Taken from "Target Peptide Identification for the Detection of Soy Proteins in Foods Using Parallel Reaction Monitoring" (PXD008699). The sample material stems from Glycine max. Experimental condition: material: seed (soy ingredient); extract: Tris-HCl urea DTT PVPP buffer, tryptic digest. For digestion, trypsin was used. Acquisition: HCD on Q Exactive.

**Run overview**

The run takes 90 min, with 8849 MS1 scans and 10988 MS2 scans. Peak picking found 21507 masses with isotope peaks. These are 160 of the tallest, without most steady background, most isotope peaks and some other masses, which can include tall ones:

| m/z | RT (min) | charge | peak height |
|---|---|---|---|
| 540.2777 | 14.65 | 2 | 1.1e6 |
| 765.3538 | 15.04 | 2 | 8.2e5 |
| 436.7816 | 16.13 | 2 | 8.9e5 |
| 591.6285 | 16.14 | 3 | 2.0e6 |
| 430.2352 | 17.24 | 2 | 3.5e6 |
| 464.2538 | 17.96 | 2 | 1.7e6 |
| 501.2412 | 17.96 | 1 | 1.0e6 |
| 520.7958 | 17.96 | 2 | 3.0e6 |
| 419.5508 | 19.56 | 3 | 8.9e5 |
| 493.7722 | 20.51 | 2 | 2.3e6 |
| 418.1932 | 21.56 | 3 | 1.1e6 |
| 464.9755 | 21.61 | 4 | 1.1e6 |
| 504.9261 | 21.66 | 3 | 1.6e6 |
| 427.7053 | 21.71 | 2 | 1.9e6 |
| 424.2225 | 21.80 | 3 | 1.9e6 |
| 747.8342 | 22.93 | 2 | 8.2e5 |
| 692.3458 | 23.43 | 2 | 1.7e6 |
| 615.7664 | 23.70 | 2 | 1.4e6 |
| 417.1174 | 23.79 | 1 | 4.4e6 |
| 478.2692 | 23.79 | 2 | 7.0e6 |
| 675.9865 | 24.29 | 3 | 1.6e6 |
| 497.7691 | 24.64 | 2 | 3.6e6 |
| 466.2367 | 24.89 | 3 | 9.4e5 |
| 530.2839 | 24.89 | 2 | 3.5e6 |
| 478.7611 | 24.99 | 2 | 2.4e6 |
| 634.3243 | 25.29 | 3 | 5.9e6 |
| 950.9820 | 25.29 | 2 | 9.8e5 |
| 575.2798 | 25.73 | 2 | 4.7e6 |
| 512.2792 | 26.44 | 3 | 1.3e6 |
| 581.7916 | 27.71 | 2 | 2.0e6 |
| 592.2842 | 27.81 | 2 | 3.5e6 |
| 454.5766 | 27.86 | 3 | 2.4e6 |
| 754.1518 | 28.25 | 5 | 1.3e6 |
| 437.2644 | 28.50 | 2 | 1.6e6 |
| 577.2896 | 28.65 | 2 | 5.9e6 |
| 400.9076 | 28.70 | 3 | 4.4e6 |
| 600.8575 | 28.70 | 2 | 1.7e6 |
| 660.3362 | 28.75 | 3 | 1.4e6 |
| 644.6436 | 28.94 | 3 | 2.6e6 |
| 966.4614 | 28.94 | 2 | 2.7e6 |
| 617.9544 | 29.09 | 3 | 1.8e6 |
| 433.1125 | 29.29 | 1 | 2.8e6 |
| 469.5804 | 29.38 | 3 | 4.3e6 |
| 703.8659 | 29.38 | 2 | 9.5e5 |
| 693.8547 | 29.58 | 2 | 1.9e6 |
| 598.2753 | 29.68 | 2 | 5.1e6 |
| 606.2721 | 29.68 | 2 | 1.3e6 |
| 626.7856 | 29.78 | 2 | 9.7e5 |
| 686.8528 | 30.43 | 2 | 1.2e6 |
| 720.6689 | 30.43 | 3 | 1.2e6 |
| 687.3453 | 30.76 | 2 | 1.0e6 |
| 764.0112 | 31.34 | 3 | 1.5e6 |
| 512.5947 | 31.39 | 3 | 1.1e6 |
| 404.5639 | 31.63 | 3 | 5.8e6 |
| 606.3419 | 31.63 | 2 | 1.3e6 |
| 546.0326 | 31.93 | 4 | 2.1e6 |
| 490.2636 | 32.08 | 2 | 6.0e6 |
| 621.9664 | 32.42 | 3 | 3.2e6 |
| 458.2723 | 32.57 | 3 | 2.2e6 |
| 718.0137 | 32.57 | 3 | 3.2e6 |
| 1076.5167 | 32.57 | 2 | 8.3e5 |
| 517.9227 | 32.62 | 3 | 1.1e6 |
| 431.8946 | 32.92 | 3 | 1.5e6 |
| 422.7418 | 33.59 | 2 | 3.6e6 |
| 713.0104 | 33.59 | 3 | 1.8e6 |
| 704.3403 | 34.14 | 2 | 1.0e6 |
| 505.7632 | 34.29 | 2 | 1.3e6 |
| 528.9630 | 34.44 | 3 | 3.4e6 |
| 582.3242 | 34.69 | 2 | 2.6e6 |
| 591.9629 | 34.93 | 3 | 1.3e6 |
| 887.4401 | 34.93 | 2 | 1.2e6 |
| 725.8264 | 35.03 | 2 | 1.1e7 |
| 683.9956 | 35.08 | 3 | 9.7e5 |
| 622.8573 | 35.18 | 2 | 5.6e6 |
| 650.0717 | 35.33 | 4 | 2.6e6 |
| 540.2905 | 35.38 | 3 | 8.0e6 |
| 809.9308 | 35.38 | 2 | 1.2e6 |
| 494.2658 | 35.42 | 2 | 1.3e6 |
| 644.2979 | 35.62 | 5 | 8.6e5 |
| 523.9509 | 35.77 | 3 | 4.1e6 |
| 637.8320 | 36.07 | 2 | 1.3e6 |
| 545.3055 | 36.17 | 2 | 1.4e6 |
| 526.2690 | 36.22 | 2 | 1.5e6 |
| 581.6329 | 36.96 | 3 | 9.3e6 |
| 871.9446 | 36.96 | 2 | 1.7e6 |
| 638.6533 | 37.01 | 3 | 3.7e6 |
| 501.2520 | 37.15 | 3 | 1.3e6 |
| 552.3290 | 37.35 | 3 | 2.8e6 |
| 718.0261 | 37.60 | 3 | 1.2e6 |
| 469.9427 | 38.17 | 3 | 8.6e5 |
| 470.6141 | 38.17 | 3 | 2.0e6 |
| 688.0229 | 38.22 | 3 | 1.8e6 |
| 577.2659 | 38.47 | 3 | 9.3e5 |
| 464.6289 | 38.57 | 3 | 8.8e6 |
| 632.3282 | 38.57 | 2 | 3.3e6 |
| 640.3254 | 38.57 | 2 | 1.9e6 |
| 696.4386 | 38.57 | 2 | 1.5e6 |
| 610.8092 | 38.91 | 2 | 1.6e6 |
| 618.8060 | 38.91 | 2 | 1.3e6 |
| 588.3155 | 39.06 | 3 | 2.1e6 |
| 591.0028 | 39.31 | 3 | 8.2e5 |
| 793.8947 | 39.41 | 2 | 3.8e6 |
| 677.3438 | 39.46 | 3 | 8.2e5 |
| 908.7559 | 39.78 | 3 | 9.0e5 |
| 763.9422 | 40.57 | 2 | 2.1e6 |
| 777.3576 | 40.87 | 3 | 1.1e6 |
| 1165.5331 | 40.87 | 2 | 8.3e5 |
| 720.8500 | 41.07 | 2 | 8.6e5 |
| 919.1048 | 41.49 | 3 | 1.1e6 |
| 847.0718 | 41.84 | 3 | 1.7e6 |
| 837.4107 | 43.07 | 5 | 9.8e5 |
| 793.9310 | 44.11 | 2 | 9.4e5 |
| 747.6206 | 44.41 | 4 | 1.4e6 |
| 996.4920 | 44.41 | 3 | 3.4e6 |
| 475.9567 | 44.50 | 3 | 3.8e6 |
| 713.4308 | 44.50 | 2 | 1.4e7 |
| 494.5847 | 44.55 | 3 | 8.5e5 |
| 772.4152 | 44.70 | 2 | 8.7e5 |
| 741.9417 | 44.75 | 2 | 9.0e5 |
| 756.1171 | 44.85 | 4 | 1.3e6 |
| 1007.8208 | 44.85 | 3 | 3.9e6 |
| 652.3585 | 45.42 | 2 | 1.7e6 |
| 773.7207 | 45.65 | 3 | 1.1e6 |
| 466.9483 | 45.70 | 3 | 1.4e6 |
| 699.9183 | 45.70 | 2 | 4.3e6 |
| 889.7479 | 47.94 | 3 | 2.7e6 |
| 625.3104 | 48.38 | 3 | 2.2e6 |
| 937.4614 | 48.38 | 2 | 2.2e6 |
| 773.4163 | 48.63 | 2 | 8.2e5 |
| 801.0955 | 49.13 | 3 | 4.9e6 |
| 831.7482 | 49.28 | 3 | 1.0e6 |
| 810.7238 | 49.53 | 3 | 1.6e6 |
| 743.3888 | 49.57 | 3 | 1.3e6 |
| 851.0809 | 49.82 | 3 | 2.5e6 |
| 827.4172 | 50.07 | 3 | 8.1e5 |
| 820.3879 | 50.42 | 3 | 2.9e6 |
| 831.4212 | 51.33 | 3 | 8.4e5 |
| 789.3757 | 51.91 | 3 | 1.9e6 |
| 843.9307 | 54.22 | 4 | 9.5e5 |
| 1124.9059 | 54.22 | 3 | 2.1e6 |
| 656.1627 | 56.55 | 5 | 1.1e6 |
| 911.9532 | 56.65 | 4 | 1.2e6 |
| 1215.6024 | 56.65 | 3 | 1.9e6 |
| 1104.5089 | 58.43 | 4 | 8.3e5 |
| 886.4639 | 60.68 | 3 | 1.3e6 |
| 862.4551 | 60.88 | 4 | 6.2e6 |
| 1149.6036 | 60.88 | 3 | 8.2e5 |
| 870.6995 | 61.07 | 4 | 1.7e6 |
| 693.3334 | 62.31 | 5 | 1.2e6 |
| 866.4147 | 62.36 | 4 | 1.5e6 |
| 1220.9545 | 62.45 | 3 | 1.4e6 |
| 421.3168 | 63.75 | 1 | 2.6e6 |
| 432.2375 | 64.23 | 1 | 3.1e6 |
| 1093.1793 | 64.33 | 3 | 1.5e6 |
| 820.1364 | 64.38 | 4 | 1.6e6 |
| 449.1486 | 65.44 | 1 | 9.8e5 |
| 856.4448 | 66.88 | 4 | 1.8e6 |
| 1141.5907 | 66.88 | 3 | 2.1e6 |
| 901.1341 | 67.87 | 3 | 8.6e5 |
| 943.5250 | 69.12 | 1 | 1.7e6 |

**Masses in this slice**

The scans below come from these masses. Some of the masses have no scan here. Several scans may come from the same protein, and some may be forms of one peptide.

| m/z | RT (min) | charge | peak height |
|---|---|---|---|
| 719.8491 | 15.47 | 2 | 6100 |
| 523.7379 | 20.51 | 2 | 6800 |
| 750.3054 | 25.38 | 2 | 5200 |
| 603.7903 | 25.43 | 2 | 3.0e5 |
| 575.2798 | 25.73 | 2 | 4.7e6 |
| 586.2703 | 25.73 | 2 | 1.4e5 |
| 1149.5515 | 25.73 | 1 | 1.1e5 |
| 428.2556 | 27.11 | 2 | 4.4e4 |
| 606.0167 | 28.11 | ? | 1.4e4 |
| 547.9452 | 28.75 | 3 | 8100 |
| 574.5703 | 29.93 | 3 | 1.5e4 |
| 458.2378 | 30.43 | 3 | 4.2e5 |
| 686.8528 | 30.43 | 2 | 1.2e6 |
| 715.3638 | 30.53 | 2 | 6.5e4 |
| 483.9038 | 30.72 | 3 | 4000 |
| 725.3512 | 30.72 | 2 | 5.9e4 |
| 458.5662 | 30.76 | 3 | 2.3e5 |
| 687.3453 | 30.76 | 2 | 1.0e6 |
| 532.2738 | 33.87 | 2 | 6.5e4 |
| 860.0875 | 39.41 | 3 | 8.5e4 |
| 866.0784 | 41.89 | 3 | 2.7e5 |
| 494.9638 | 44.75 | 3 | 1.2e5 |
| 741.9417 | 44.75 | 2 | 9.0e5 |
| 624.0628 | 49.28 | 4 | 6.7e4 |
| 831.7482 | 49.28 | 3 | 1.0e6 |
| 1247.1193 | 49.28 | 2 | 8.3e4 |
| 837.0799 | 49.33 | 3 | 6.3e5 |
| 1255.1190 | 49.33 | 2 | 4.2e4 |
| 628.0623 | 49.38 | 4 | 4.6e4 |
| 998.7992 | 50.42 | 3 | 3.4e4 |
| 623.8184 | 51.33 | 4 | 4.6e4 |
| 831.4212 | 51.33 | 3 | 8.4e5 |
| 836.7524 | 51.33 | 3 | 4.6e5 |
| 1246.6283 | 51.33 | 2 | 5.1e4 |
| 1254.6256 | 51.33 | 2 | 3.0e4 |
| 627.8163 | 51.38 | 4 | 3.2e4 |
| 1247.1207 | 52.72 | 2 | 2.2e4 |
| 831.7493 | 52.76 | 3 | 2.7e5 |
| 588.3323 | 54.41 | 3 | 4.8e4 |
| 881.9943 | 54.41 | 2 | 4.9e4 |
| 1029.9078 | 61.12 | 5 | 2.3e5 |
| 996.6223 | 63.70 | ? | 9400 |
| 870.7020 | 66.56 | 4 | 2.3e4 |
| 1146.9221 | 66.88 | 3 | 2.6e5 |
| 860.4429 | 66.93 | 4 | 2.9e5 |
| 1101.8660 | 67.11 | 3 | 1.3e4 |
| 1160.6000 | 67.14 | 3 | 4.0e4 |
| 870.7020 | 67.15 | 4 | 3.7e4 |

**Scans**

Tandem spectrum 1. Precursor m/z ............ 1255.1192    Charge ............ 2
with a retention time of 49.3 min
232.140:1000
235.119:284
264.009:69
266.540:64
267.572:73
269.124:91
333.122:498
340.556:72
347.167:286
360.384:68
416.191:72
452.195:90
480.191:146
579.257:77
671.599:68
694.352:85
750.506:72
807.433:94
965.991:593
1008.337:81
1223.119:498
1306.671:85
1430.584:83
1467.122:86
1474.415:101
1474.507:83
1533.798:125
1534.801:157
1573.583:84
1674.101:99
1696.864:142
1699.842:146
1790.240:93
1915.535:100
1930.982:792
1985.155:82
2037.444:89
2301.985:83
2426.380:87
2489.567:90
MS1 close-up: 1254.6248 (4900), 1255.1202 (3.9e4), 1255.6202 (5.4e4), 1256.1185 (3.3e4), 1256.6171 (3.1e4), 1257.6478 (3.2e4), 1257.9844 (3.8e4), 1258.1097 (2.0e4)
Proposed peptide: NAM[+15.9949]FVPHYNLNANSIIYALN[+0.9840]GR
Posterior probability: 90%
Protein: Glycinin G1 (GY1, P04776) (or a close relative)
Fragment ions:
- 232.140: y2
- 347.167: y3
- 694.352: y6
- 807.433: y7
- 1306.671: y12
- 1533.798: y14
- 1696.864: y15
- 1930.982: y17
- 965.991: y17++
- 333.122: b3
- 480.191: b4
- 579.257: b5
- 269.124: b3-CH4SO
- 416.191: b4-CH4SO
- 452.195: a4
- 1223.119: precursor-CH4SO++
- 235.119: internal-PH
- 1534.801: y14 M+1

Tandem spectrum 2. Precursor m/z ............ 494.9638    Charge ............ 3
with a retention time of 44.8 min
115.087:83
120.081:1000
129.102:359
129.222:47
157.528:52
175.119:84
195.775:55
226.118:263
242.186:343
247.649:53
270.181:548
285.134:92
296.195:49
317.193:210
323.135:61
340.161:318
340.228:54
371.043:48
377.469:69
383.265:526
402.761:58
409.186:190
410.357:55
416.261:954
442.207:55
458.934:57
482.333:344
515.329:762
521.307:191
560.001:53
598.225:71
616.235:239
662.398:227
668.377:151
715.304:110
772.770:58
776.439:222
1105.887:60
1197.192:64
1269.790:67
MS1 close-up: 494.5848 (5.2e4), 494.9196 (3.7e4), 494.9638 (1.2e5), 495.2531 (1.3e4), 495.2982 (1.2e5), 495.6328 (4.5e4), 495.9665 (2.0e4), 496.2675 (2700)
Proposed peptide: [+57.0215]-VLIVPQNFVVAAR
Posterior probability: 70%
Protein: Glycinin G1 (GY1, P04776), if the peptide is right
Fragment ions:
- 175.119: y1
- 317.193: y3
- 416.261: y4
- 515.329: y5
- 662.398: y6
- 776.439: y7
- 270.181: b2
- 383.265: b3
- 482.333: b4
- 129.102: a1
- 242.186: a2
- 226.118: internal-PQ
- 340.161: internal-PQN
- 120.081: imm. F

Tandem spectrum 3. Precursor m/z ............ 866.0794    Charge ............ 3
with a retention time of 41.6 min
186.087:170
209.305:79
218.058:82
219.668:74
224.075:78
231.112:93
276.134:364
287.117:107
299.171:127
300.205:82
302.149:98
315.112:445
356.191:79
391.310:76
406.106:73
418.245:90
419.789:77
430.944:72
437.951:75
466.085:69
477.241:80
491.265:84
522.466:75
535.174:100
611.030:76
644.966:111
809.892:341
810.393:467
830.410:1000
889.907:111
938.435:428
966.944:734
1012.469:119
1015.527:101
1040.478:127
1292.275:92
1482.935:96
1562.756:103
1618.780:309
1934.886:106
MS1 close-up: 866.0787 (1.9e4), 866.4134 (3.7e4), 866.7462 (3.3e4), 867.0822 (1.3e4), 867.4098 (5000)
Proposed peptide: no peptide assigned

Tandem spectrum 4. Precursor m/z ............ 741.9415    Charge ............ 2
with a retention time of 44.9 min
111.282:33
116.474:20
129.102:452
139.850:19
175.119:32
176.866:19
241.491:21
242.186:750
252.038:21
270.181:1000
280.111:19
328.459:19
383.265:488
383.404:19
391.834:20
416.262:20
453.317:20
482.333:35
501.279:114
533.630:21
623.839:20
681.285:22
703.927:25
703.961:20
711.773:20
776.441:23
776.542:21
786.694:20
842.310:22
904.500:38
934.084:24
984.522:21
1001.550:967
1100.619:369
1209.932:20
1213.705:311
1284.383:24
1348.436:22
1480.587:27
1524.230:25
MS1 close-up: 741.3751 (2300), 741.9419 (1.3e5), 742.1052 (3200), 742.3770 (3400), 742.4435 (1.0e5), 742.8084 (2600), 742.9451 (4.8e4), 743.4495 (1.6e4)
Proposed peptide: [+57.0215]-VLIVPQNFVVAAR
Posterior probability: 65%
Protein: Glycinin G1 (GY1, P04776), if the peptide is right
Fragment ions:
- 175.119: y1
- 416.262: y4
- 776.441: y7
- 904.500: y8
- 1001.550: y9
- 501.279: y9++
- 1100.619: y10
- 1213.705: y11
- 270.181: b2
- 383.265: b3
- 482.333: b4
- 984.522: y9-NH3
- 129.102: a1
- 242.186: a2

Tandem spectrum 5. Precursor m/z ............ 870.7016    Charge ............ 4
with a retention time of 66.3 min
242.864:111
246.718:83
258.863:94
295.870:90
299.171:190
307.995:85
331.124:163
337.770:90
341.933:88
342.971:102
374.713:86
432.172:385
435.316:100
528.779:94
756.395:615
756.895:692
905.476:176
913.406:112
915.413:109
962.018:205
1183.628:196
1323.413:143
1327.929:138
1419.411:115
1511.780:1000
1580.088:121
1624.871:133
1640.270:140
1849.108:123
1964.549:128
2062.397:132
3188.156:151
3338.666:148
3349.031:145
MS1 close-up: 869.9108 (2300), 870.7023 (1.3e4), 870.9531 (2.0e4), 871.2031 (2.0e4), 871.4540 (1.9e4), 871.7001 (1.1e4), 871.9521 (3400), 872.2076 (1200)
Proposed peptide: TNDTPMIGTLAGANSLLNALPEEVIQH[+57.0215]TFNLK
Posterior probability: 20%
Competing matches: TNDTPMIGTLAGANSLLNALPEE[+57.0215]VIQHTFNLK, probability 5%; TNDTPMIGTLAGANSLLNALPE[+57.0215]EVIQHTFNLK, probability 5%
These differ only in where the modification sits.
Protein: Glycinin G1 (GY1, P04776), if the peptide is right
Fragment ions for the leading candidate:
- 1511.780: y12
- 756.395: y12++
- 1624.871: y13
- 905.476: y15++
- 962.018: y16++
- 331.124: b3
- 432.172: b4
- 913.406: b9-H2O
- 299.171: internal-LNA
- 756.895: y12++ M+1

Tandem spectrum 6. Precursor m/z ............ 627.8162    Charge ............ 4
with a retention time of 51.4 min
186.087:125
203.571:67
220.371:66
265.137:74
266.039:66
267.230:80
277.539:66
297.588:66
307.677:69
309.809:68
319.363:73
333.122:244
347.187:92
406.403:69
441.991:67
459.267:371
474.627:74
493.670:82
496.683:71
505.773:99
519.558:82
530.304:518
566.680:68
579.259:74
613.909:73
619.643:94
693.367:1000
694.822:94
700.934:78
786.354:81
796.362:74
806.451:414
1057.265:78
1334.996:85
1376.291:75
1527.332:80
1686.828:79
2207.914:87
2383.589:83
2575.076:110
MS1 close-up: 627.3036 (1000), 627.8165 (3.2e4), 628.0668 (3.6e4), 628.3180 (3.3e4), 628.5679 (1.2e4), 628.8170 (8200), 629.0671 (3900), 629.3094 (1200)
Relative to scan 1, the neutral mass is about 0.99 Da lighter. Recurring here: scan 1's b3 and b5. Shifted by that mass: that scan's y6 to 693.367, y7 to 806.451.
Proposed peptide: NAM[+15.9949]FVPHYNLNANSIIYALNGR
Posterior probability: 90%
Protein: Glycinin G1 (GY1, P04776) (or a close relative)
Fragment ions:
- 459.267: y4
- 530.304: y5
- 693.367: y6
- 347.187: y6++
- 806.451: y7
- 186.087: b2
- 333.122: b3
- 579.259: b5
- 694.822: b12++
- 786.354: b14-H2O++

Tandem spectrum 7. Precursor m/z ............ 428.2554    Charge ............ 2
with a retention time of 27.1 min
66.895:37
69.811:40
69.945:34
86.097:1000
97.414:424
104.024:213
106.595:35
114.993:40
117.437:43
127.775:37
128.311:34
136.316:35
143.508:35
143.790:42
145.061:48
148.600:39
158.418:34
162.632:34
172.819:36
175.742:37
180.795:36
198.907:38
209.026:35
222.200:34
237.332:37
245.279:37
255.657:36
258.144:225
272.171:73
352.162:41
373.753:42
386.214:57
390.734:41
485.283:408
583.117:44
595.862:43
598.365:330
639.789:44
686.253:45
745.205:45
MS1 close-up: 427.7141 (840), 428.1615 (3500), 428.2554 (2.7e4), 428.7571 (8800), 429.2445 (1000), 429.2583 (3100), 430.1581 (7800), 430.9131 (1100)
Proposed peptide: SGLLVNPR
Posterior probability: 99%
Protein: Uncharacterized protein (LOC100305847, C6SWV3)
Fragment ions:
- 272.171: y2
- 386.214: y3
- 485.283: y4
- 598.365: y5
- 145.061: b2
- 258.144: b3
- 86.097: imm. L/I

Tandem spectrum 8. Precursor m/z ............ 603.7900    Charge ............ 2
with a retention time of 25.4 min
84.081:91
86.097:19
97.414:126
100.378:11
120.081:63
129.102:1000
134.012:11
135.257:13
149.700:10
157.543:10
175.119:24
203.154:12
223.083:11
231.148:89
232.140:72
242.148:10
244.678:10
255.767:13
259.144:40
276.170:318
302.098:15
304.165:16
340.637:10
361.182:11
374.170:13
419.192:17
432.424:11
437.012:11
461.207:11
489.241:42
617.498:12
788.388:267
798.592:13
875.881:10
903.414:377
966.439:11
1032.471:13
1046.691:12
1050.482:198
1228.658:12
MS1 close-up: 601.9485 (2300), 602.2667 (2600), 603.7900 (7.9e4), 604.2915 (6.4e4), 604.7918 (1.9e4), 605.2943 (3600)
Proposed peptide: [+57.0215]-VFDGELQEGR
Posterior probability: 85%
Protein: Glycinin G1 (GY1, P04776)
Fragment ions:
- 175.119: y1
- 232.140: y2
- 361.182: y3
- 489.241: y4
- 788.388: y7
- 903.414: y8
- 1050.482: y9
- 304.165: b2
- 419.192: b3
- 129.102: a1
- 276.170: a2
- 242.148: internal-LQ
- 302.098: internal-DGE
- 86.097: imm. L/I
- 120.081: imm. F

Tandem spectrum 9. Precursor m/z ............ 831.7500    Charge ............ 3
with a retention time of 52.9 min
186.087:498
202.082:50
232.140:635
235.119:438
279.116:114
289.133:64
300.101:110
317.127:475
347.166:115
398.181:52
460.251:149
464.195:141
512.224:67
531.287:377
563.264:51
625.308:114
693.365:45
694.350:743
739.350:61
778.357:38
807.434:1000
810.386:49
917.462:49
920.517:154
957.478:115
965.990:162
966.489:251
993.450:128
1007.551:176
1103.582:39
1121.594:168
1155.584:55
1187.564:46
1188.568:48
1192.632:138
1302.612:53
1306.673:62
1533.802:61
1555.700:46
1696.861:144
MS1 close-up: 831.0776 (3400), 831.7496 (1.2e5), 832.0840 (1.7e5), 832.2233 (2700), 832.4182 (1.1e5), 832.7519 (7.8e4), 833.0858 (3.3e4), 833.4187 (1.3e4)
Relative to scan 1, this peptide measures about 16.00 Da lighter. Recurring here: that scan's y2, y3, y6, y7, y12, y14, y15 and y17++. Shifted by that mass: that scan's b3 to 317.127, b4 to 464.195, b5 to 563.264.
Proposed peptide: NAMFVPHYNLNANSIIYALN[+0.9840]GR
Posterior probability: 99%
Protein: Glycinin G1 (GY1, P04776) (or a close relative)
Fragment ions:
- 232.140: y2
- 347.166: y3
- 460.251: y4
- 531.287: y5
- 694.350: y6
- 807.434: y7
- 920.517: y8
- 1007.551: y9
- 1121.594: y10
- 1192.632: y11
- 1306.673: y12
- 1533.802: y14
- 1696.861: y15
- 917.462: y16++
- 965.990: y17++
- 186.087: b2
- 317.127: b3
- 464.195: b4
- 563.264: b5
- 1187.564: b10
- 1103.582: y10-H2O
- 957.478: y17-NH3++
- 300.101: b3-NH3
- 1555.700: b14-H2O
- 778.357: b14-H2O++
- 289.133: a3
- 202.082: internal-NS
- 235.119: internal-PH
- 279.116: internal-MF
- 398.181: internal-PHY
- 512.224: internal-PHYN
- 625.308: internal-PHYNL
- 739.350: internal-PHYNLN
- 966.489: y17++ M+1
- 1188.568: b10 M+1

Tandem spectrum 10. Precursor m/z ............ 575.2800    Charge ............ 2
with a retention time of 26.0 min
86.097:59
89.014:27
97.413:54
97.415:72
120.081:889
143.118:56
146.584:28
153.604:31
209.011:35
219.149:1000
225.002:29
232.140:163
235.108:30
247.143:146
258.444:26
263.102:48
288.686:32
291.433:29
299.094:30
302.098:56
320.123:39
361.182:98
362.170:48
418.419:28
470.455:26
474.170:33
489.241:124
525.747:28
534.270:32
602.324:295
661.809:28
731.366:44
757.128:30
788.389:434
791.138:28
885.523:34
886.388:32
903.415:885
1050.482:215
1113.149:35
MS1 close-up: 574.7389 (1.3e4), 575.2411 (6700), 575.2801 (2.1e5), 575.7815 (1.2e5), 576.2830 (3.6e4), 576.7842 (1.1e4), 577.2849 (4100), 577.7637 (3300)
Against scan 8, this peptide measures about 57.02 Da lighter. The peaks in common include scan 8's y2, y3, y4, y7, y8 and y9. Shifted by that mass: that scan's b2 to 247.143, b3 to 362.170.
Proposed peptide: VFDGELQEGR
Posterior probability: 99%
Protein: Glycinin G1 (GY1, P04776)
Fragment ions:
- 232.140: y2
- 361.182: y3
- 489.241: y4
- 602.324: y5
- 731.366: y6
- 788.389: y7
- 903.415: y8
- 1050.482: y9
- 525.747: y9++
- 247.143: b2
- 362.170: b3
- 886.388: y8-NH3
- 219.149: a2
- 235.108: internal-FD-CO
- 263.102: internal-FD
- 302.098: internal-DGE
- 320.123: internal-FDG
- 86.097: imm. L/I
- 120.081: imm. F

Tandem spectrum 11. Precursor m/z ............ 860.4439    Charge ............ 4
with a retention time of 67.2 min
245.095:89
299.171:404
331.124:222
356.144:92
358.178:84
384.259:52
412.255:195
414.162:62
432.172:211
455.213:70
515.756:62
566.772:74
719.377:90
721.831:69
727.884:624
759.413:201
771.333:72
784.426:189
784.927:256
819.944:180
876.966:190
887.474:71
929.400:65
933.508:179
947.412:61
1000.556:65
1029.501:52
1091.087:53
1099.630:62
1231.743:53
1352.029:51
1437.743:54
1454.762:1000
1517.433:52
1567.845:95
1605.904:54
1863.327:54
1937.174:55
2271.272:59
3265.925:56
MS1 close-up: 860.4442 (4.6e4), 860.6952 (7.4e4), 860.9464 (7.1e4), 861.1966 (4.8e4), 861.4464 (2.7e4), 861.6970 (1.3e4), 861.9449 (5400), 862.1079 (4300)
Proposed peptide: TNDTPM[+15.9949]IGTLAGANSLLNALPEEVIQHTFNLK
Posterior probability: 90%
Protein: Glycinin G1 (GY1, P04776)
Fragment ions:
- 759.413: y6
- 887.474: y7
- 1000.556: y8
- 1099.630: y9
- 1454.762: y12
- 727.884: y12++
- 1567.845: y13
- 784.426: y13++
- 819.944: y14++
- 876.966: y15++
- 933.508: y16++
- 331.124: b3
- 432.172: b4
- 947.412: b9
- 1437.743: y12-NH3
- 719.377: y12-NH3++
- 414.162: b4-H2O
- 771.333: b7-H2O
- 929.400: b9-H2O
- 245.095: internal-PM[+15.9949]
- 299.171: internal-LNA
- 356.144: internal-PEE
- 358.178: internal-PM[+15.9949]I
- 412.255: internal-LLNA
- 455.213: internal-PEEV
- 784.927: y13++ M+1

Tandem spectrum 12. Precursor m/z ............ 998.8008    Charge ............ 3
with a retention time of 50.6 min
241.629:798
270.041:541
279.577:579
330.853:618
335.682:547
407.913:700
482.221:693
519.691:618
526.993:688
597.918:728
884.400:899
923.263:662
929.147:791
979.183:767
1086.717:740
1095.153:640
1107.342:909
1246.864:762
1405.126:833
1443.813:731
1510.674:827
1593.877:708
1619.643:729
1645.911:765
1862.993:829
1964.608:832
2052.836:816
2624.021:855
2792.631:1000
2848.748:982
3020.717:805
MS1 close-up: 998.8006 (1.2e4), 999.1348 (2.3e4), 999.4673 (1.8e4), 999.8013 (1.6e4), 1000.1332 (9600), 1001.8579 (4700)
Proposed peptide: no reliable match

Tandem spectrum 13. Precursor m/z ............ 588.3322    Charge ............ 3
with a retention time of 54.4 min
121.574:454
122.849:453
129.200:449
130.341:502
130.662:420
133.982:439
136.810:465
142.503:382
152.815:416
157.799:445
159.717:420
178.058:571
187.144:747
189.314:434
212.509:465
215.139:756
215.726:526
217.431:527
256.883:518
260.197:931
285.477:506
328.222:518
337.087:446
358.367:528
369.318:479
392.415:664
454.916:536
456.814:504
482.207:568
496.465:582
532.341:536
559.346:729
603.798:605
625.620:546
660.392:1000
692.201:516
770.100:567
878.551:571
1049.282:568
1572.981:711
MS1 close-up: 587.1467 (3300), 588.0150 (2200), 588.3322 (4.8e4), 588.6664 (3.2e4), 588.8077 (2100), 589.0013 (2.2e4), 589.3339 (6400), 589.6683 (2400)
Proposed peptide: TLLVTEFGEITAIDIK
Posterior probability: 90%
Protein: Cupin type-1 domain-containing protein (LOC100813415, I1LHP6)
Fragment ions:
- 260.197: y2
- 559.346: y5
- 660.392: y6
- 215.139: b2
- 328.222: b3
- 187.144: a2

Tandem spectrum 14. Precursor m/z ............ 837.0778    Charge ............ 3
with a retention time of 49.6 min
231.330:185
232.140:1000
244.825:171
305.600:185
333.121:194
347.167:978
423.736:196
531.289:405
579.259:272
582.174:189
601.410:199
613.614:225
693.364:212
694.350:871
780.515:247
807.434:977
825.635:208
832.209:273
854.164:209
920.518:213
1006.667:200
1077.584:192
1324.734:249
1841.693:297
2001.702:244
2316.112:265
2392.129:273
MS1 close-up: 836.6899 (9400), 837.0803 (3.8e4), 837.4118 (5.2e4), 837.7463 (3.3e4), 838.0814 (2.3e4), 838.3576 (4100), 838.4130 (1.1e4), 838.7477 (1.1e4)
The same neutral mass as scan 1, at another charge and at about the same time. The peaks in common include scan 1's b3, b5, y2, y3, y6 and y7.
Proposed peptide: NAM[+15.9949]FVPHYNLNANSIIYALN[+0.9840]GR
Posterior probability: 90%
Protein: Glycinin G1 (GY1, P04776) (or a close relative)
Fragment ions:
- 232.140: y2
- 347.167: y3
- 531.289: y5
- 694.350: y6
- 807.434: y7
- 920.518: y8
- 333.121: b3
- 579.259: b5

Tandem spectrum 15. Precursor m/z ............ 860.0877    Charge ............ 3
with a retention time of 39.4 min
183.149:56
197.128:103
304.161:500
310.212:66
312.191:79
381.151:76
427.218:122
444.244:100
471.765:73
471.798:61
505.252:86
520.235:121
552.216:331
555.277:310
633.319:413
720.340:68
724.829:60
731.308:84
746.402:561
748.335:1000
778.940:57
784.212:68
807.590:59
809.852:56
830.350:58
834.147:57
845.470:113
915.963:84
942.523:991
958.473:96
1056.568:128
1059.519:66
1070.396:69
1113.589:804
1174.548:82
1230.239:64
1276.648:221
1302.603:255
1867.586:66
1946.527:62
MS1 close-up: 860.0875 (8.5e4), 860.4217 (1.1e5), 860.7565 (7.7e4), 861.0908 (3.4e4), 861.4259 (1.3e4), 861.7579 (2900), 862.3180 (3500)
Proposed peptide: DQHGNPVPLTDQYGNPVILTDER
Posterior probability: 99%
Protein: Dehydrin (GmPM12, O23957)
Fragment ions:
- 304.161: y2
- 520.235: y4
- 633.319: y5
- 746.402: y6
- 845.470: y7
- 942.523: y8
- 471.765: y8++
- 1056.568: y9
- 1113.589: y10
- 1276.648: y11
- 915.963: y16++
- 381.151: b3
- 552.216: b5
- 748.335: b7
- 958.473: b9
- 1059.519: b10
- 1174.548: b11
- 1302.603: b12
- 731.308: b7-NH3
- 724.829: b13-NH3++
- 720.340: a7
- 197.128: internal-PV
- 310.212: internal-VPL
- 312.191: internal-PLT
- 427.218: internal-PLTD
- 555.277: internal-PLTDQ

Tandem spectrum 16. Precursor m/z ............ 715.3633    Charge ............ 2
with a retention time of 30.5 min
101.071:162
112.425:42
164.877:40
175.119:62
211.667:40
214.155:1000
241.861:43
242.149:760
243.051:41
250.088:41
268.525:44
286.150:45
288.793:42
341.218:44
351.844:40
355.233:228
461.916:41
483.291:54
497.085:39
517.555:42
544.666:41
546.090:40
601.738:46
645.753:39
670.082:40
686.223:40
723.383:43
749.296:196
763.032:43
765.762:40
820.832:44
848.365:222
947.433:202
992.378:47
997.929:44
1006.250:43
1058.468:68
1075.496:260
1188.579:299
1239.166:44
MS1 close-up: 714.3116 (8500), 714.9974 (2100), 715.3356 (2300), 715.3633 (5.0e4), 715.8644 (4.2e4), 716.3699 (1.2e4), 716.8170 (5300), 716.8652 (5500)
Proposed peptide: [+57.0215]-ALIQVVNC[+57.0215]NGER
Posterior probability: 70%
Protein: Glycinin G1 (GY1, P04776), if the peptide is right
Fragment ions:
- 175.119: y1
- 749.296: y6
- 848.365: y7
- 947.433: y8
- 1075.496: y9
- 1188.579: y10
- 242.149: b2
- 355.233: b3
- 483.291: b4
- 286.150: y2-H2O
- 1058.468: y9-NH3
- 101.071: a1
- 214.155: a2
- 341.218: internal-IQV

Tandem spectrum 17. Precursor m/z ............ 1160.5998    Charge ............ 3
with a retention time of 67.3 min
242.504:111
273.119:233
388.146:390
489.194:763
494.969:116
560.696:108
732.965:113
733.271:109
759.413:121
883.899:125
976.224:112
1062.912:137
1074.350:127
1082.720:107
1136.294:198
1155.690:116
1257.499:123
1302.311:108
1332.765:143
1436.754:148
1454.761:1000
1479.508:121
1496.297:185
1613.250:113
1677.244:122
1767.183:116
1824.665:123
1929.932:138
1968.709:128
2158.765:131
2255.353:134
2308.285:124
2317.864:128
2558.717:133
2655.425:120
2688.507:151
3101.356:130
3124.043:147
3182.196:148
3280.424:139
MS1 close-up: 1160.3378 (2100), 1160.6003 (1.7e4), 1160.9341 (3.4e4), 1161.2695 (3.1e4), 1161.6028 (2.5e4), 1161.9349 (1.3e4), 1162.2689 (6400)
Proposed peptide: [+57.0215]-TNDTPMIGTLAGANSLLNALPEEVIQHTFNLK
Posterior probability: 40%
Protein: Glycinin G1 (GY1, P04776), if the peptide is right
Fragment ions:
- 759.413: y6
- 1454.761: y12
- 1496.297: y28++
- 273.119: b2
- 388.146: b3
- 489.194: b4
- 1436.754: y12-H2O

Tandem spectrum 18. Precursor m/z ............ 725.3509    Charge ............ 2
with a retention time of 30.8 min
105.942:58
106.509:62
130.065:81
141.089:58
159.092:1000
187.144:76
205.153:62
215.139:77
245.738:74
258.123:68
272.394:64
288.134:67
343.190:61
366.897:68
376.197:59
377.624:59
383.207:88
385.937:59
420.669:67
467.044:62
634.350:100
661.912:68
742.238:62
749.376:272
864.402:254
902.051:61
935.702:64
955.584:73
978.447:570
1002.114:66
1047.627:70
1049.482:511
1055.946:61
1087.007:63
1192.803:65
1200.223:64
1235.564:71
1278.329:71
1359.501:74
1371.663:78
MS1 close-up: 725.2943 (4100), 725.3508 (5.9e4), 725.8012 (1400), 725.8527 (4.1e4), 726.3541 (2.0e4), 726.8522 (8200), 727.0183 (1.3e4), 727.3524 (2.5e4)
Proposed peptide: LTWANDDGTSTIR
Posterior probability: 99%
Protein: Cupin type-1 domain-containing protein (LOC100813415, I1LHP6)
Fragment ions:
- 634.350: y6
- 749.376: y7
- 864.402: y8
- 978.447: y9
- 1049.482: y10
- 1235.564: y11
- 215.139: b2
- 383.207: b3-H2O
- 187.144: a2
- 258.123: internal-WA
- 288.134: internal-TW
- 159.092: imm. W

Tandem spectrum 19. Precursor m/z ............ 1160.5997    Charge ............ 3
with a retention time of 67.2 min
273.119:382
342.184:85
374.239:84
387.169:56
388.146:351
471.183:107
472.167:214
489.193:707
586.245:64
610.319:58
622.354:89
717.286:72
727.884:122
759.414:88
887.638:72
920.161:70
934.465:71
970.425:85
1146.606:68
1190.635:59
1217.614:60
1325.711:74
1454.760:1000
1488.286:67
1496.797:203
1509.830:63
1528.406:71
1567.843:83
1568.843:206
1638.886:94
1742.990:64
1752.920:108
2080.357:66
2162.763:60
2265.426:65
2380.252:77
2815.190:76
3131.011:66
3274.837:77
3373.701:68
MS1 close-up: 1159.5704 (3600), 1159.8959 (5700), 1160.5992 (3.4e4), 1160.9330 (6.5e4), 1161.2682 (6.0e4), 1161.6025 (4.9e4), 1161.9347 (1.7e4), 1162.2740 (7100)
Proposed peptide: [+57.0215]-TNDTPMIGTLAGANSLLNALPEEVIQHTFNLK
Posterior probability: 40%
Protein: Glycinin G1 (GY1, P04776), if the peptide is right
Fragment ions:
- 374.239: y3
- 622.354: y5
- 759.414: y6
- 1454.760: y12
- 727.884: y12++
- 1567.843: y13
- 1638.886: y14
- 1752.920: y15
- 1325.711: y25++
- 273.119: b2
- 388.146: b3
- 489.193: b4
- 586.245: b5
- 717.286: b6
- 471.183: b4-H2O
- 472.167: b4-NH3
- 970.425: b9-H2O
- 342.184: internal-PMI

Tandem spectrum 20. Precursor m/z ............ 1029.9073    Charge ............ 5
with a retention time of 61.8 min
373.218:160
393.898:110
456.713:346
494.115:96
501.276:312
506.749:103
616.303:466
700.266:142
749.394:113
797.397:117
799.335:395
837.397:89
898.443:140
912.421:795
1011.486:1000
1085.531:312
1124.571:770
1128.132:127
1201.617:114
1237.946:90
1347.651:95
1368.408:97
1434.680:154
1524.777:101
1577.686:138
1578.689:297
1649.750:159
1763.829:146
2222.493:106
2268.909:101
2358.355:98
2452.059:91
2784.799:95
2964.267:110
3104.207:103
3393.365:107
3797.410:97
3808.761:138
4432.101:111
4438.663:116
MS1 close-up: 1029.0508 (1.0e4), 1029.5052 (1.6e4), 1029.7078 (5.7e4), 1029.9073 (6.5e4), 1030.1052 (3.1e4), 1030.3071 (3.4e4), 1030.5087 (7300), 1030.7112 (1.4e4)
Proposed peptide: not identified

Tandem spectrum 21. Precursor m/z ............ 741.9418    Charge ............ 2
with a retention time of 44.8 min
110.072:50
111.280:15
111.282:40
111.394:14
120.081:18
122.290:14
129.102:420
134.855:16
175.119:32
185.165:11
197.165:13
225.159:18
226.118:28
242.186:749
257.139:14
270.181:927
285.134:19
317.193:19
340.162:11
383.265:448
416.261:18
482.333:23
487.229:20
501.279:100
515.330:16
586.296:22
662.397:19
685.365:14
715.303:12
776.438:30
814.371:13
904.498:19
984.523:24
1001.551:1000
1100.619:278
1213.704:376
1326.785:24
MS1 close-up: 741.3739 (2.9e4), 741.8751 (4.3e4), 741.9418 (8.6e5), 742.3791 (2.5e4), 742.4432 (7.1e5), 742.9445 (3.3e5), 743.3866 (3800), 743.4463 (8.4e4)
Proposed peptide: [+57.0215]-VLIVPQNFVVAAR
Posterior probability: 80%
Protein: Glycinin G1 (GY1, P04776), if the peptide is right
Fragment ions:
- 175.119: y1
- 317.193: y3
- 416.261: y4
- 515.330: y5
- 662.397: y6
- 776.438: y7
- 904.498: y8
- 1001.551: y9
- 501.279: y9++
- 1100.619: y10
- 1213.704: y11
- 1326.785: y12
- 270.181: b2
- 383.265: b3
- 482.333: b4
- 984.523: y9-NH3
- 129.102: a1
- 242.186: a2
- 226.118: internal-PQ
- 340.162: internal-PQN
- 487.229: internal-PQNF
- 586.296: internal-PQNFV
- 685.365: internal-PQNFVV
- 120.081: imm. F

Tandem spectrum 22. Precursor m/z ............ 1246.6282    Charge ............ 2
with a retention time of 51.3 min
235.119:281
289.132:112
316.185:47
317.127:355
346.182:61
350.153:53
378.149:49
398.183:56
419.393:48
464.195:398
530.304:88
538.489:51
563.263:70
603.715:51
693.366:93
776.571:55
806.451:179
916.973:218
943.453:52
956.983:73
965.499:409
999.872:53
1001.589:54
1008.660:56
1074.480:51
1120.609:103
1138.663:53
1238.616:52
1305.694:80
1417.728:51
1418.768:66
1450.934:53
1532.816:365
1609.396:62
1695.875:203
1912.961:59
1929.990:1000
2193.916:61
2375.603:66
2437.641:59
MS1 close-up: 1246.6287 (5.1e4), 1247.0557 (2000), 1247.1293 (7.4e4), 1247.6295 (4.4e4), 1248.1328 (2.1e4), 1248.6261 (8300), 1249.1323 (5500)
Relative to scan 9, the neutral mass is about 0.99 Da lighter. Shared peaks include scan 9's b3, b4 and b5. Shifted by that mass: scan 9's y3 to 346.182, y5 to 530.304, y6 to 693.366, y7 to 806.451, y10 to 1120.609.
Proposed peptide: NAMFVPHYNLNANSIIYALNGR
Posterior probability: 99%
Protein: Glycinin G1 (GY1, P04776) (or a close relative)
Fragment ions:
- 346.182: y3
- 530.304: y5
- 693.366: y6
- 806.451: y7
- 1120.609: y10
- 1305.694: y12
- 1418.768: y13
- 1532.816: y14
- 1695.875: y15
- 916.973: y16++
- 1929.990: y17
- 965.499: y17++
- 317.127: b3
- 464.195: b4
- 563.263: b5
- 1074.480: b9
- 1912.961: y17-NH3
- 956.983: y17-NH3++
- 289.132: a3
- 235.119: internal-PH
- 350.153: internal-AMF
- 398.183: internal-PHY

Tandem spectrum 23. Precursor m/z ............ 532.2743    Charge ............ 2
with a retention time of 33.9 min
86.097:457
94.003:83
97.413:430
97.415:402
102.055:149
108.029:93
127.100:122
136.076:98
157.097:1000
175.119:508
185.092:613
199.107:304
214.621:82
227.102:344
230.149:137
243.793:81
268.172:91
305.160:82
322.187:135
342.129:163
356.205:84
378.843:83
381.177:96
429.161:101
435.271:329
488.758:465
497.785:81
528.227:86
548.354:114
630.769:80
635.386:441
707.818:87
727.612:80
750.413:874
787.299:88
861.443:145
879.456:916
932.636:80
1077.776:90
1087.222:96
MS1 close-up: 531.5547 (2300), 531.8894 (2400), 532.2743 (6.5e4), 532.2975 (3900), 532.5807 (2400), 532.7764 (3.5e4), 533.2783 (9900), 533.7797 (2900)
Proposed peptide: SPEDSIIFR
Posterior probability: 99%
Protein: Cupin type-1 domain-containing protein (LOC100813415, I1LHP6)
Fragment ions:
- 175.119: y1
- 322.187: y2
- 435.271: y3
- 548.354: y4
- 635.386: y5
- 750.413: y6
- 879.456: y7
- 488.758: y8++
- 185.092: b2
- 429.161: b4
- 305.160: y2-NH3
- 861.443: y7-H2O
- 157.097: a2
- 199.107: internal-PE-CO
- 227.102: internal-PE
- 342.129: internal-PED
- 86.097: imm. L/I
- 102.055: imm. E

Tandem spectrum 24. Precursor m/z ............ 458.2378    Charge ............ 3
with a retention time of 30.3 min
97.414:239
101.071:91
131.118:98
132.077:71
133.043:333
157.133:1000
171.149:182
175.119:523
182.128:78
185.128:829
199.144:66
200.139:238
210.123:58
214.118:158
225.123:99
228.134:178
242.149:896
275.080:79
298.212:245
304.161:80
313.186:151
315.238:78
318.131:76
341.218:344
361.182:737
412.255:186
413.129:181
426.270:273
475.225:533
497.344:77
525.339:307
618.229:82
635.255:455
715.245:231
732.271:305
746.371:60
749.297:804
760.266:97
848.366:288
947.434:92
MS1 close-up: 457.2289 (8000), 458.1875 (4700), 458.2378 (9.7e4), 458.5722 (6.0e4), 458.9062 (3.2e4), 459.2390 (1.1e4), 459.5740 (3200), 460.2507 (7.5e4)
Proposed peptide: ALIQVVNC[+57.0215]NGER
Posterior probability: 99%
Protein: Glycinin G1 (GY1, P04776)
Fragment ions:
- 175.119: y1
- 304.161: y2
- 361.182: y3
- 475.225: y4
- 635.255: y5
- 318.131: y5++
- 749.297: y6
- 848.366: y7
- 947.434: y8
- 185.128: b2
- 298.212: b3
- 426.270: b4
- 525.339: b5
- 618.229: y5-NH3
- 732.271: y6-NH3
- 157.133: a2
- 497.344: a5
- 171.149: internal-VV-CO
- 199.144: internal-VV
- 200.139: internal-QV-CO
- 214.118: internal-VN
- 228.134: internal-QV
- 242.149: internal-IQ
- 275.080: internal-NC[+57.0215]
- 313.186: internal-VVN
- 341.218: internal-IQV
- 101.071: imm. Q
- 133.043: imm. C(cam)

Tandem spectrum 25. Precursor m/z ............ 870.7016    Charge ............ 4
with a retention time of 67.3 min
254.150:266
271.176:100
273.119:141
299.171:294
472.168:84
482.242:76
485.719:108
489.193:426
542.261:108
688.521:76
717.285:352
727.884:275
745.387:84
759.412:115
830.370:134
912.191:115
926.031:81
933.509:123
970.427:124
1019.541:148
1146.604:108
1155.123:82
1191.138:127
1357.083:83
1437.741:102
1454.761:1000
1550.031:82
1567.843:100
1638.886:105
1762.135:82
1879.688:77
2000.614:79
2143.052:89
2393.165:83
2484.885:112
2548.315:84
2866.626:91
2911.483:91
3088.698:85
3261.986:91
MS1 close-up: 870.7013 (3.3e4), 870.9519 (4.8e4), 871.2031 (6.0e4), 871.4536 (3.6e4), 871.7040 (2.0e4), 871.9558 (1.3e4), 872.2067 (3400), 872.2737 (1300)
Proposed peptide: [+57.0215]-TNDTPMIGTLAGANSLLNALPEEVIQHTFNLK
Posterior probability: 40%
Protein: Glycinin G1 (GY1, P04776), if the peptide is right
Fragment ions:
- 759.412: y6
- 1454.761: y12
- 727.884: y12++
- 1567.843: y13
- 1638.886: y14
- 933.509: y16++
- 273.119: b2
- 489.193: b4
- 717.285: b6
- 830.370: b7
- 1437.741: y12-NH3
- 472.168: b4-NH3
- 970.427: b9-H2O
- 299.171: internal-LNA

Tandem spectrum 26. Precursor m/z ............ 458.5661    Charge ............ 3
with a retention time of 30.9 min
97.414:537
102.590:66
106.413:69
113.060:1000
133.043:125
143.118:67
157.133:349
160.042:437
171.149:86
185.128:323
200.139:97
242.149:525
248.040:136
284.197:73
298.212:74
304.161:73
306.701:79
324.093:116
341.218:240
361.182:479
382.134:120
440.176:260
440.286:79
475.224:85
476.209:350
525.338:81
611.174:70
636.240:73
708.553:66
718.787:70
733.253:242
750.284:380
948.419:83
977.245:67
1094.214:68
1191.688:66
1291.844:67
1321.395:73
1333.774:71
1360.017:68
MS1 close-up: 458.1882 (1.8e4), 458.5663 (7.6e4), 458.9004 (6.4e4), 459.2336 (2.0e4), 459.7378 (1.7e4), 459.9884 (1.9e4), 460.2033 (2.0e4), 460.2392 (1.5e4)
Compared with scan 24, the neutral mass is about 0.98 Da heavier. Shared peaks include that scan's b2, b3, b5, y2 and y3. Moved by the same mass: that scan's y4 to 476.209, y5 to 636.240, y6 to 750.284, y8 to 948.419.
Proposed peptide: ALIQVVNC[+57.0215]N[+0.9840]GER
Posterior probability: 99%
Protein: Glycinin G1 (GY1, P04776)
Fragment ions:
- 304.161: y2
- 361.182: y3
- 476.209: y4
- 636.240: y5
- 750.284: y6
- 948.419: y8
- 185.128: b2
- 298.212: b3
- 525.338: b5
- 733.253: y6-NH3
- 157.133: a2
- 341.218: internal-IQV
- 440.286: internal-IQVV
- 133.043: imm. C(cam)

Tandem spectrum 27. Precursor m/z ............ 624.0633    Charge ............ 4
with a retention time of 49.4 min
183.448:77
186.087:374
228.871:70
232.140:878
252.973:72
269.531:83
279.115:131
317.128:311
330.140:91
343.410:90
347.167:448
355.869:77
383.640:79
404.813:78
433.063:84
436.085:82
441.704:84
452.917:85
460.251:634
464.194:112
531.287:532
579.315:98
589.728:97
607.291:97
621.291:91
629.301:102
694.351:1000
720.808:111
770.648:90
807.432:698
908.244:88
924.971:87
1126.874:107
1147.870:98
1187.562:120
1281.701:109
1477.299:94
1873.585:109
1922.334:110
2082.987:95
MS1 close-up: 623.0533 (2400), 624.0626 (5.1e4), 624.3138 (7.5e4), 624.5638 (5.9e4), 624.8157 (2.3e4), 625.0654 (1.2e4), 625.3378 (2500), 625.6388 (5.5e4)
Same neutral mass as scan 9, in a different charge state, but 4 min earlier. Shared peaks include that scan's b4, b10, y2, y3, y4, y5, y6 and y7.
Proposed peptide: NAMFVPHYNLNANSIIYALN[+0.9840]GR
Posterior probability: 90%
Protein: Glycinin G1 (GY1, P04776) (or a close relative)
Fragment ions:
- 232.140: y2
- 347.167: y3
- 460.251: y4
- 531.287: y5
- 694.351: y6
- 807.432: y7
- 186.087: b2
- 317.128: b3
- 464.194: b4
- 1187.562: b10
- 330.140: y3-NH3
- 279.115: internal-MF

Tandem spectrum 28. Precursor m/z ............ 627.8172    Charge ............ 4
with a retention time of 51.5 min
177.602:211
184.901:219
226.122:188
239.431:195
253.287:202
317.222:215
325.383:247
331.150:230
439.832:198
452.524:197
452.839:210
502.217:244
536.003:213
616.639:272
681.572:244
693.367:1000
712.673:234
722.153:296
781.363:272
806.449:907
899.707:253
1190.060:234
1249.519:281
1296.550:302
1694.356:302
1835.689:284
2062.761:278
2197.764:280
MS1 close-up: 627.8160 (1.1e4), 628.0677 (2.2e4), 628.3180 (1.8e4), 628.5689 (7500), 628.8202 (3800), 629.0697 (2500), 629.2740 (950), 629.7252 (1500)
Proposed peptide: NAM[+15.9949]FVPHYNLNANSIIYALNGR
Posterior probability: 60%
Protein: Glycinin G1 (GY1, P04776) (or a close relative), if the peptide is right
Fragment ions:
- 693.367: y6
- 806.449: y7

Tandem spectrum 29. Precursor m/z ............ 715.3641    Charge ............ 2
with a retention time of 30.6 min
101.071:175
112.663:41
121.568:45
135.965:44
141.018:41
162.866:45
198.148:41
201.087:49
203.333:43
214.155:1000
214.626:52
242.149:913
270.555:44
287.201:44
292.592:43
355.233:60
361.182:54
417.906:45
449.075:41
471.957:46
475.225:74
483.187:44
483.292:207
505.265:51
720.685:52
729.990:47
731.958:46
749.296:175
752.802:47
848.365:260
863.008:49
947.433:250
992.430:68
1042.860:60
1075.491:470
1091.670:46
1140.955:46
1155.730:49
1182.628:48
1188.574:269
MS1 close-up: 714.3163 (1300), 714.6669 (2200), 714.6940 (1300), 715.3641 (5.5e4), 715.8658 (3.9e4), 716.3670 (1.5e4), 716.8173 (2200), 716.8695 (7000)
Compared with scan 24, this peptide measures about 57.02 Da heavier. Shared peaks include scan 24's y3, y4, y6, y7 and y8. Moved by the same mass: that scan's b2 to 242.149, b3 to 355.233, b4 to 483.292.
Proposed peptide: [+57.0215]-ALIQVVNC[+57.0215]NGER
Posterior probability: 70%
Protein: Glycinin G1 (GY1, P04776), if the peptide is right
Fragment ions:
- 361.182: y3
- 475.225: y4
- 749.296: y6
- 848.365: y7
- 947.433: y8
- 1075.491: y9
- 1188.574: y10
- 242.149: b2
- 355.233: b3
- 483.292: b4
- 101.071: a1
- 214.155: a2

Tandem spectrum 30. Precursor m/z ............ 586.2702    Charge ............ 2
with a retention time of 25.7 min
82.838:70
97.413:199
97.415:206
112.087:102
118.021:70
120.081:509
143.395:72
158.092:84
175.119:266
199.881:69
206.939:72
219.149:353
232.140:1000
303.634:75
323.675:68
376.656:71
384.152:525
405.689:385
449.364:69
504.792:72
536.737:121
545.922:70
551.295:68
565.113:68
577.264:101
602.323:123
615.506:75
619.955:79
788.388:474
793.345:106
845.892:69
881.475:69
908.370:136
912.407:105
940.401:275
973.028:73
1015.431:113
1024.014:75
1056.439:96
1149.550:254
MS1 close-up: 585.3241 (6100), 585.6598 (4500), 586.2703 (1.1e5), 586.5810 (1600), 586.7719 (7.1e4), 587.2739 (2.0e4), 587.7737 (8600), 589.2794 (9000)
Compared with scan 10, this peptide measures about 21.98 Da heavier. Recurring here: that scan's y2, y5 and y7. Moved by the same mass, divided by the ion's charge: that scan's b3 to 384.152, y9++ to 536.737.
Proposed peptide: VFDGELQEGR, carrying a sodium ion in place of a proton (+21.982 Da) at an undetermined site
Posterior probability: 90%
Protein: Glycinin G1 (GY1, P04776)
Fragment ions:
- 175.119: y1
- 232.140: y2
- 602.323: y5
- 788.388: y7
- 536.737: y9++
- 384.152: b3
- 940.401: b8
- 158.092: y1-NH3
- 908.370: y8-NH3
- 793.345: b7-H2O
- 219.149: a2
- 912.407: a8
- 577.264: precursor-H2O++
- 112.087: imm. R-NH3
- 120.081: imm. F

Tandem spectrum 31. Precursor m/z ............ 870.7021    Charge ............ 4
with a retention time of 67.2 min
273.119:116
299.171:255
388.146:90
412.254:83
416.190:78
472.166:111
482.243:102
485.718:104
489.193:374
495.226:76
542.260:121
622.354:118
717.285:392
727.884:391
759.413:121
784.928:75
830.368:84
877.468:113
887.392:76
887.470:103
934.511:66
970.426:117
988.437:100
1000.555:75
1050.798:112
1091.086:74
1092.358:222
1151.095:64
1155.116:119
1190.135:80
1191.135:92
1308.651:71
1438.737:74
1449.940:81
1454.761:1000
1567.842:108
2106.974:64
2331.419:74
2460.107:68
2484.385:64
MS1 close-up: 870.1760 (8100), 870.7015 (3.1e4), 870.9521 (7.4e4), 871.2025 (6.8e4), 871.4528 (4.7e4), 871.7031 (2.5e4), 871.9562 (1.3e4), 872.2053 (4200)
Proposed peptide: [+57.0215]-TNDTPMIGTLAGANSLLNALPEEVIQHTFNLK
Posterior probability: 40%
Protein: Glycinin G1 (GY1, P04776), if the peptide is right
Fragment ions:
- 622.354: y5
- 759.413: y6
- 887.470: y7
- 1000.555: y8
- 1454.761: y12
- 727.884: y12++
- 1567.842: y13
- 1190.135: y22++
- 273.119: b2
- 388.146: b3
- 489.193: b4
- 717.285: b6
- 830.368: b7
- 887.392: b8
- 988.437: b9
- 472.166: b4-NH3
- 970.426: b9-H2O
- 299.171: internal-LNA
- 412.254: internal-LLNA

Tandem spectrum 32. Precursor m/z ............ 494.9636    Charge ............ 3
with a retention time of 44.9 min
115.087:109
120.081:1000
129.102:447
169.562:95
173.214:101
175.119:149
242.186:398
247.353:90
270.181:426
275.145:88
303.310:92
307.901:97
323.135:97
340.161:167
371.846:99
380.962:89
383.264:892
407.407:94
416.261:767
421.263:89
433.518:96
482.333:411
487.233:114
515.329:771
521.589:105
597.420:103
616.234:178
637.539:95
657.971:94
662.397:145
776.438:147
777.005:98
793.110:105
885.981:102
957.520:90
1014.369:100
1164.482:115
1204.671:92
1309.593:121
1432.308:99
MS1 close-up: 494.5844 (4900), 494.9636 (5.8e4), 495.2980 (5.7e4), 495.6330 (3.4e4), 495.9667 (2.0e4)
Proposed peptide: [+57.0215]-VLIVPQNFVVAAR
Posterior probability: 70%
Protein: Glycinin G1 (GY1, P04776), if the peptide is right
Fragment ions:
- 175.119: y1
- 416.261: y4
- 515.329: y5
- 662.397: y6
- 776.438: y7
- 270.181: b2
- 383.264: b3
- 482.333: b4
- 129.102: a1
- 242.186: a2
- 340.161: internal-PQN
- 487.233: internal-PQNF
- 120.081: imm. F

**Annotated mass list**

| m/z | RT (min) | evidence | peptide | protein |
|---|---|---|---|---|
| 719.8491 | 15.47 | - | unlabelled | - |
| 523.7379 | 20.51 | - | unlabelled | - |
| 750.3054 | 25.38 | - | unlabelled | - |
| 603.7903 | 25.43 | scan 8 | [+57.0215]-VFDGELQEGR | GY1 |
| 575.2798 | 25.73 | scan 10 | VFDGELQEGR | GY1 |
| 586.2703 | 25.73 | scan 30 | VFDGELQEGR, carrying a sodium ion in place of a proton (+21.982 Da) at an undetermined site | GY1 |
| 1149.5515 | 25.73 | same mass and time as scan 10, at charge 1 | VFDGELQEGR | GY1 |
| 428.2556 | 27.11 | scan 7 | SGLLVNPR | Uncharacterized protein (C6SWV3) |
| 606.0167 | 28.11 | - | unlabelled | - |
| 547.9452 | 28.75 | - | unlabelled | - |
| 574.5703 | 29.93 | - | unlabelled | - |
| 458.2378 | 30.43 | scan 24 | ALIQVVNC[+57.0215]NGER | GY1 |
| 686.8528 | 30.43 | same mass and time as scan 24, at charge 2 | ALIQVVNC[+57.0215]NGER | GY1 |
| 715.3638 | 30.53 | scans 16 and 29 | [+57.0215]-ALIQVVNC[+57.0215]NGER (uncertain) | GY1, if the peptide is right |
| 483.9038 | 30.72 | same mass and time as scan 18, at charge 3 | LTWANDDGTSTIR | Cupin type-1 domain-containing protein (I1LHP6) |
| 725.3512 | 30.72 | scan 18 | LTWANDDGTSTIR | Cupin type-1 domain-containing protein (I1LHP6) |
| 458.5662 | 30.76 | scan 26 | ALIQVVNC[+57.0215]N[+0.9840]GER | GY1 |
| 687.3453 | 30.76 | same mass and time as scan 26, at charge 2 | ALIQVVNC[+57.0215]N[+0.9840]GER | GY1 |
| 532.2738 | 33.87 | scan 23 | SPEDSIIFR | Cupin type-1 domain-containing protein (I1LHP6) |
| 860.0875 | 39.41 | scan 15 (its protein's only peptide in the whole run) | DQHGNPVPLTDQYGNPVILTDER | GmPM12 (rests on one peptide) |
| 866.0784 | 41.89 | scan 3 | unlabelled | - |
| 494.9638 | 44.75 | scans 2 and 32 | [+57.0215]-VLIVPQNFVVAAR (uncertain) | GY1, if the peptide is right |
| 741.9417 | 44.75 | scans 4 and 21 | [+57.0215]-VLIVPQNFVVAAR (uncertain) | GY1, if the peptide is right |
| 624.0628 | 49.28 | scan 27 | NAMFVPHYNLNANSIIYALN[+0.9840]GR | GY1 (or a close relative) |
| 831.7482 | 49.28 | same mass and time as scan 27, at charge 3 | NAMFVPHYNLNANSIIYALN[+0.9840]GR | GY1 (or a close relative) |
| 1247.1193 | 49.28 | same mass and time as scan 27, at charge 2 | NAMFVPHYNLNANSIIYALN[+0.9840]GR | GY1 (or a close relative) |
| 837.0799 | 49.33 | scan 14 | NAM[+15.9949]FVPHYNLNANSIIYALN[+0.9840]GR | GY1 (or a close relative) |
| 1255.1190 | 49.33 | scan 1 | NAM[+15.9949]FVPHYNLNANSIIYALN[+0.9840]GR | GY1 (or a close relative) |
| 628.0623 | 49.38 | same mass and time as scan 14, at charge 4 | NAM[+15.9949]FVPHYNLNANSIIYALN[+0.9840]GR | GY1 (or a close relative) |
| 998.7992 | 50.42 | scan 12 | unlabelled | - |
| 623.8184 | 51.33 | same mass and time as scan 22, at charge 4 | NAMFVPHYNLNANSIIYALNGR | GY1 (or a close relative) |
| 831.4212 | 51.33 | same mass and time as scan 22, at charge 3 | NAMFVPHYNLNANSIIYALNGR | GY1 (or a close relative) |
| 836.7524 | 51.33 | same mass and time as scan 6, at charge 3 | NAM[+15.9949]FVPHYNLNANSIIYALNGR | GY1 (or a close relative) |
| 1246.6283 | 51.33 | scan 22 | NAMFVPHYNLNANSIIYALNGR | GY1 (or a close relative) |
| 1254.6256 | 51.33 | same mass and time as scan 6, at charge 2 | NAM[+15.9949]FVPHYNLNANSIIYALNGR | GY1 (or a close relative) |
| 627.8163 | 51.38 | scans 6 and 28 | NAM[+15.9949]FVPHYNLNANSIIYALNGR | GY1 (or a close relative) |
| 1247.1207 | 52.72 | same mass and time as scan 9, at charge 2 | NAMFVPHYNLNANSIIYALN[+0.9840]GR | GY1 (or a close relative) |
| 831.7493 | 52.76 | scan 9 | NAMFVPHYNLNANSIIYALN[+0.9840]GR | GY1 (or a close relative) |
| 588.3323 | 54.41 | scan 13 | TLLVTEFGEITAIDIK | Cupin type-1 domain-containing protein (I1LHP6) |
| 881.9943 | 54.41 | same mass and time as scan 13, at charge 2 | TLLVTEFGEITAIDIK | Cupin type-1 domain-containing protein (I1LHP6) |
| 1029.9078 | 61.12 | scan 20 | unlabelled | - |
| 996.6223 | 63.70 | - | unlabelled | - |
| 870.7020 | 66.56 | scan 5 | TNDTPMIGTLAGANSLLNALPEEVIQH[+57.0215]TFNLK (only a guess) | GY1, if the peptide is right |
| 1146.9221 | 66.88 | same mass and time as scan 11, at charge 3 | TNDTPM[+15.9949]IGTLAGANSLLNALPEEVIQHTFNLK | GY1 |
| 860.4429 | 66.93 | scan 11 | TNDTPM[+15.9949]IGTLAGANSLLNALPEEVIQHTFNLK | GY1 |
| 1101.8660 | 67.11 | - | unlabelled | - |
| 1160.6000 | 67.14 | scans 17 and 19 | [+57.0215]-TNDTPMIGTLAGANSLLNALPEEVIQHTFNLK (only a guess) | GY1, if the peptide is right |
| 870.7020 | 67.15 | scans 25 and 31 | [+57.0215]-TNDTPMIGTLAGANSLLNALPEEVIQHTFNLK (only a guess) | GY1, if the peptide is right |

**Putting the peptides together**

- Scans 1, 6, 8, 9, 10, 11, 14, 22, 24, 26, 27 and 30: 4 peptides of Glycinin G1 (GY1, P04776). These scans cover residues 367-410 and 436-467 of its 495 residues. 1 of the peptides could also come from a close relative. Scans 2, 4, 5, 16, 17, 19, 21, 25, 28, 29, 31 and 32 may belong here too.
- Scans 13, 18 and 23: 3 peptides of Cupin type-1 domain-containing protein (LOC100813415, I1LHP6). These scans cover residues 50-65, 106-118 and 400-408 of its 696 residues.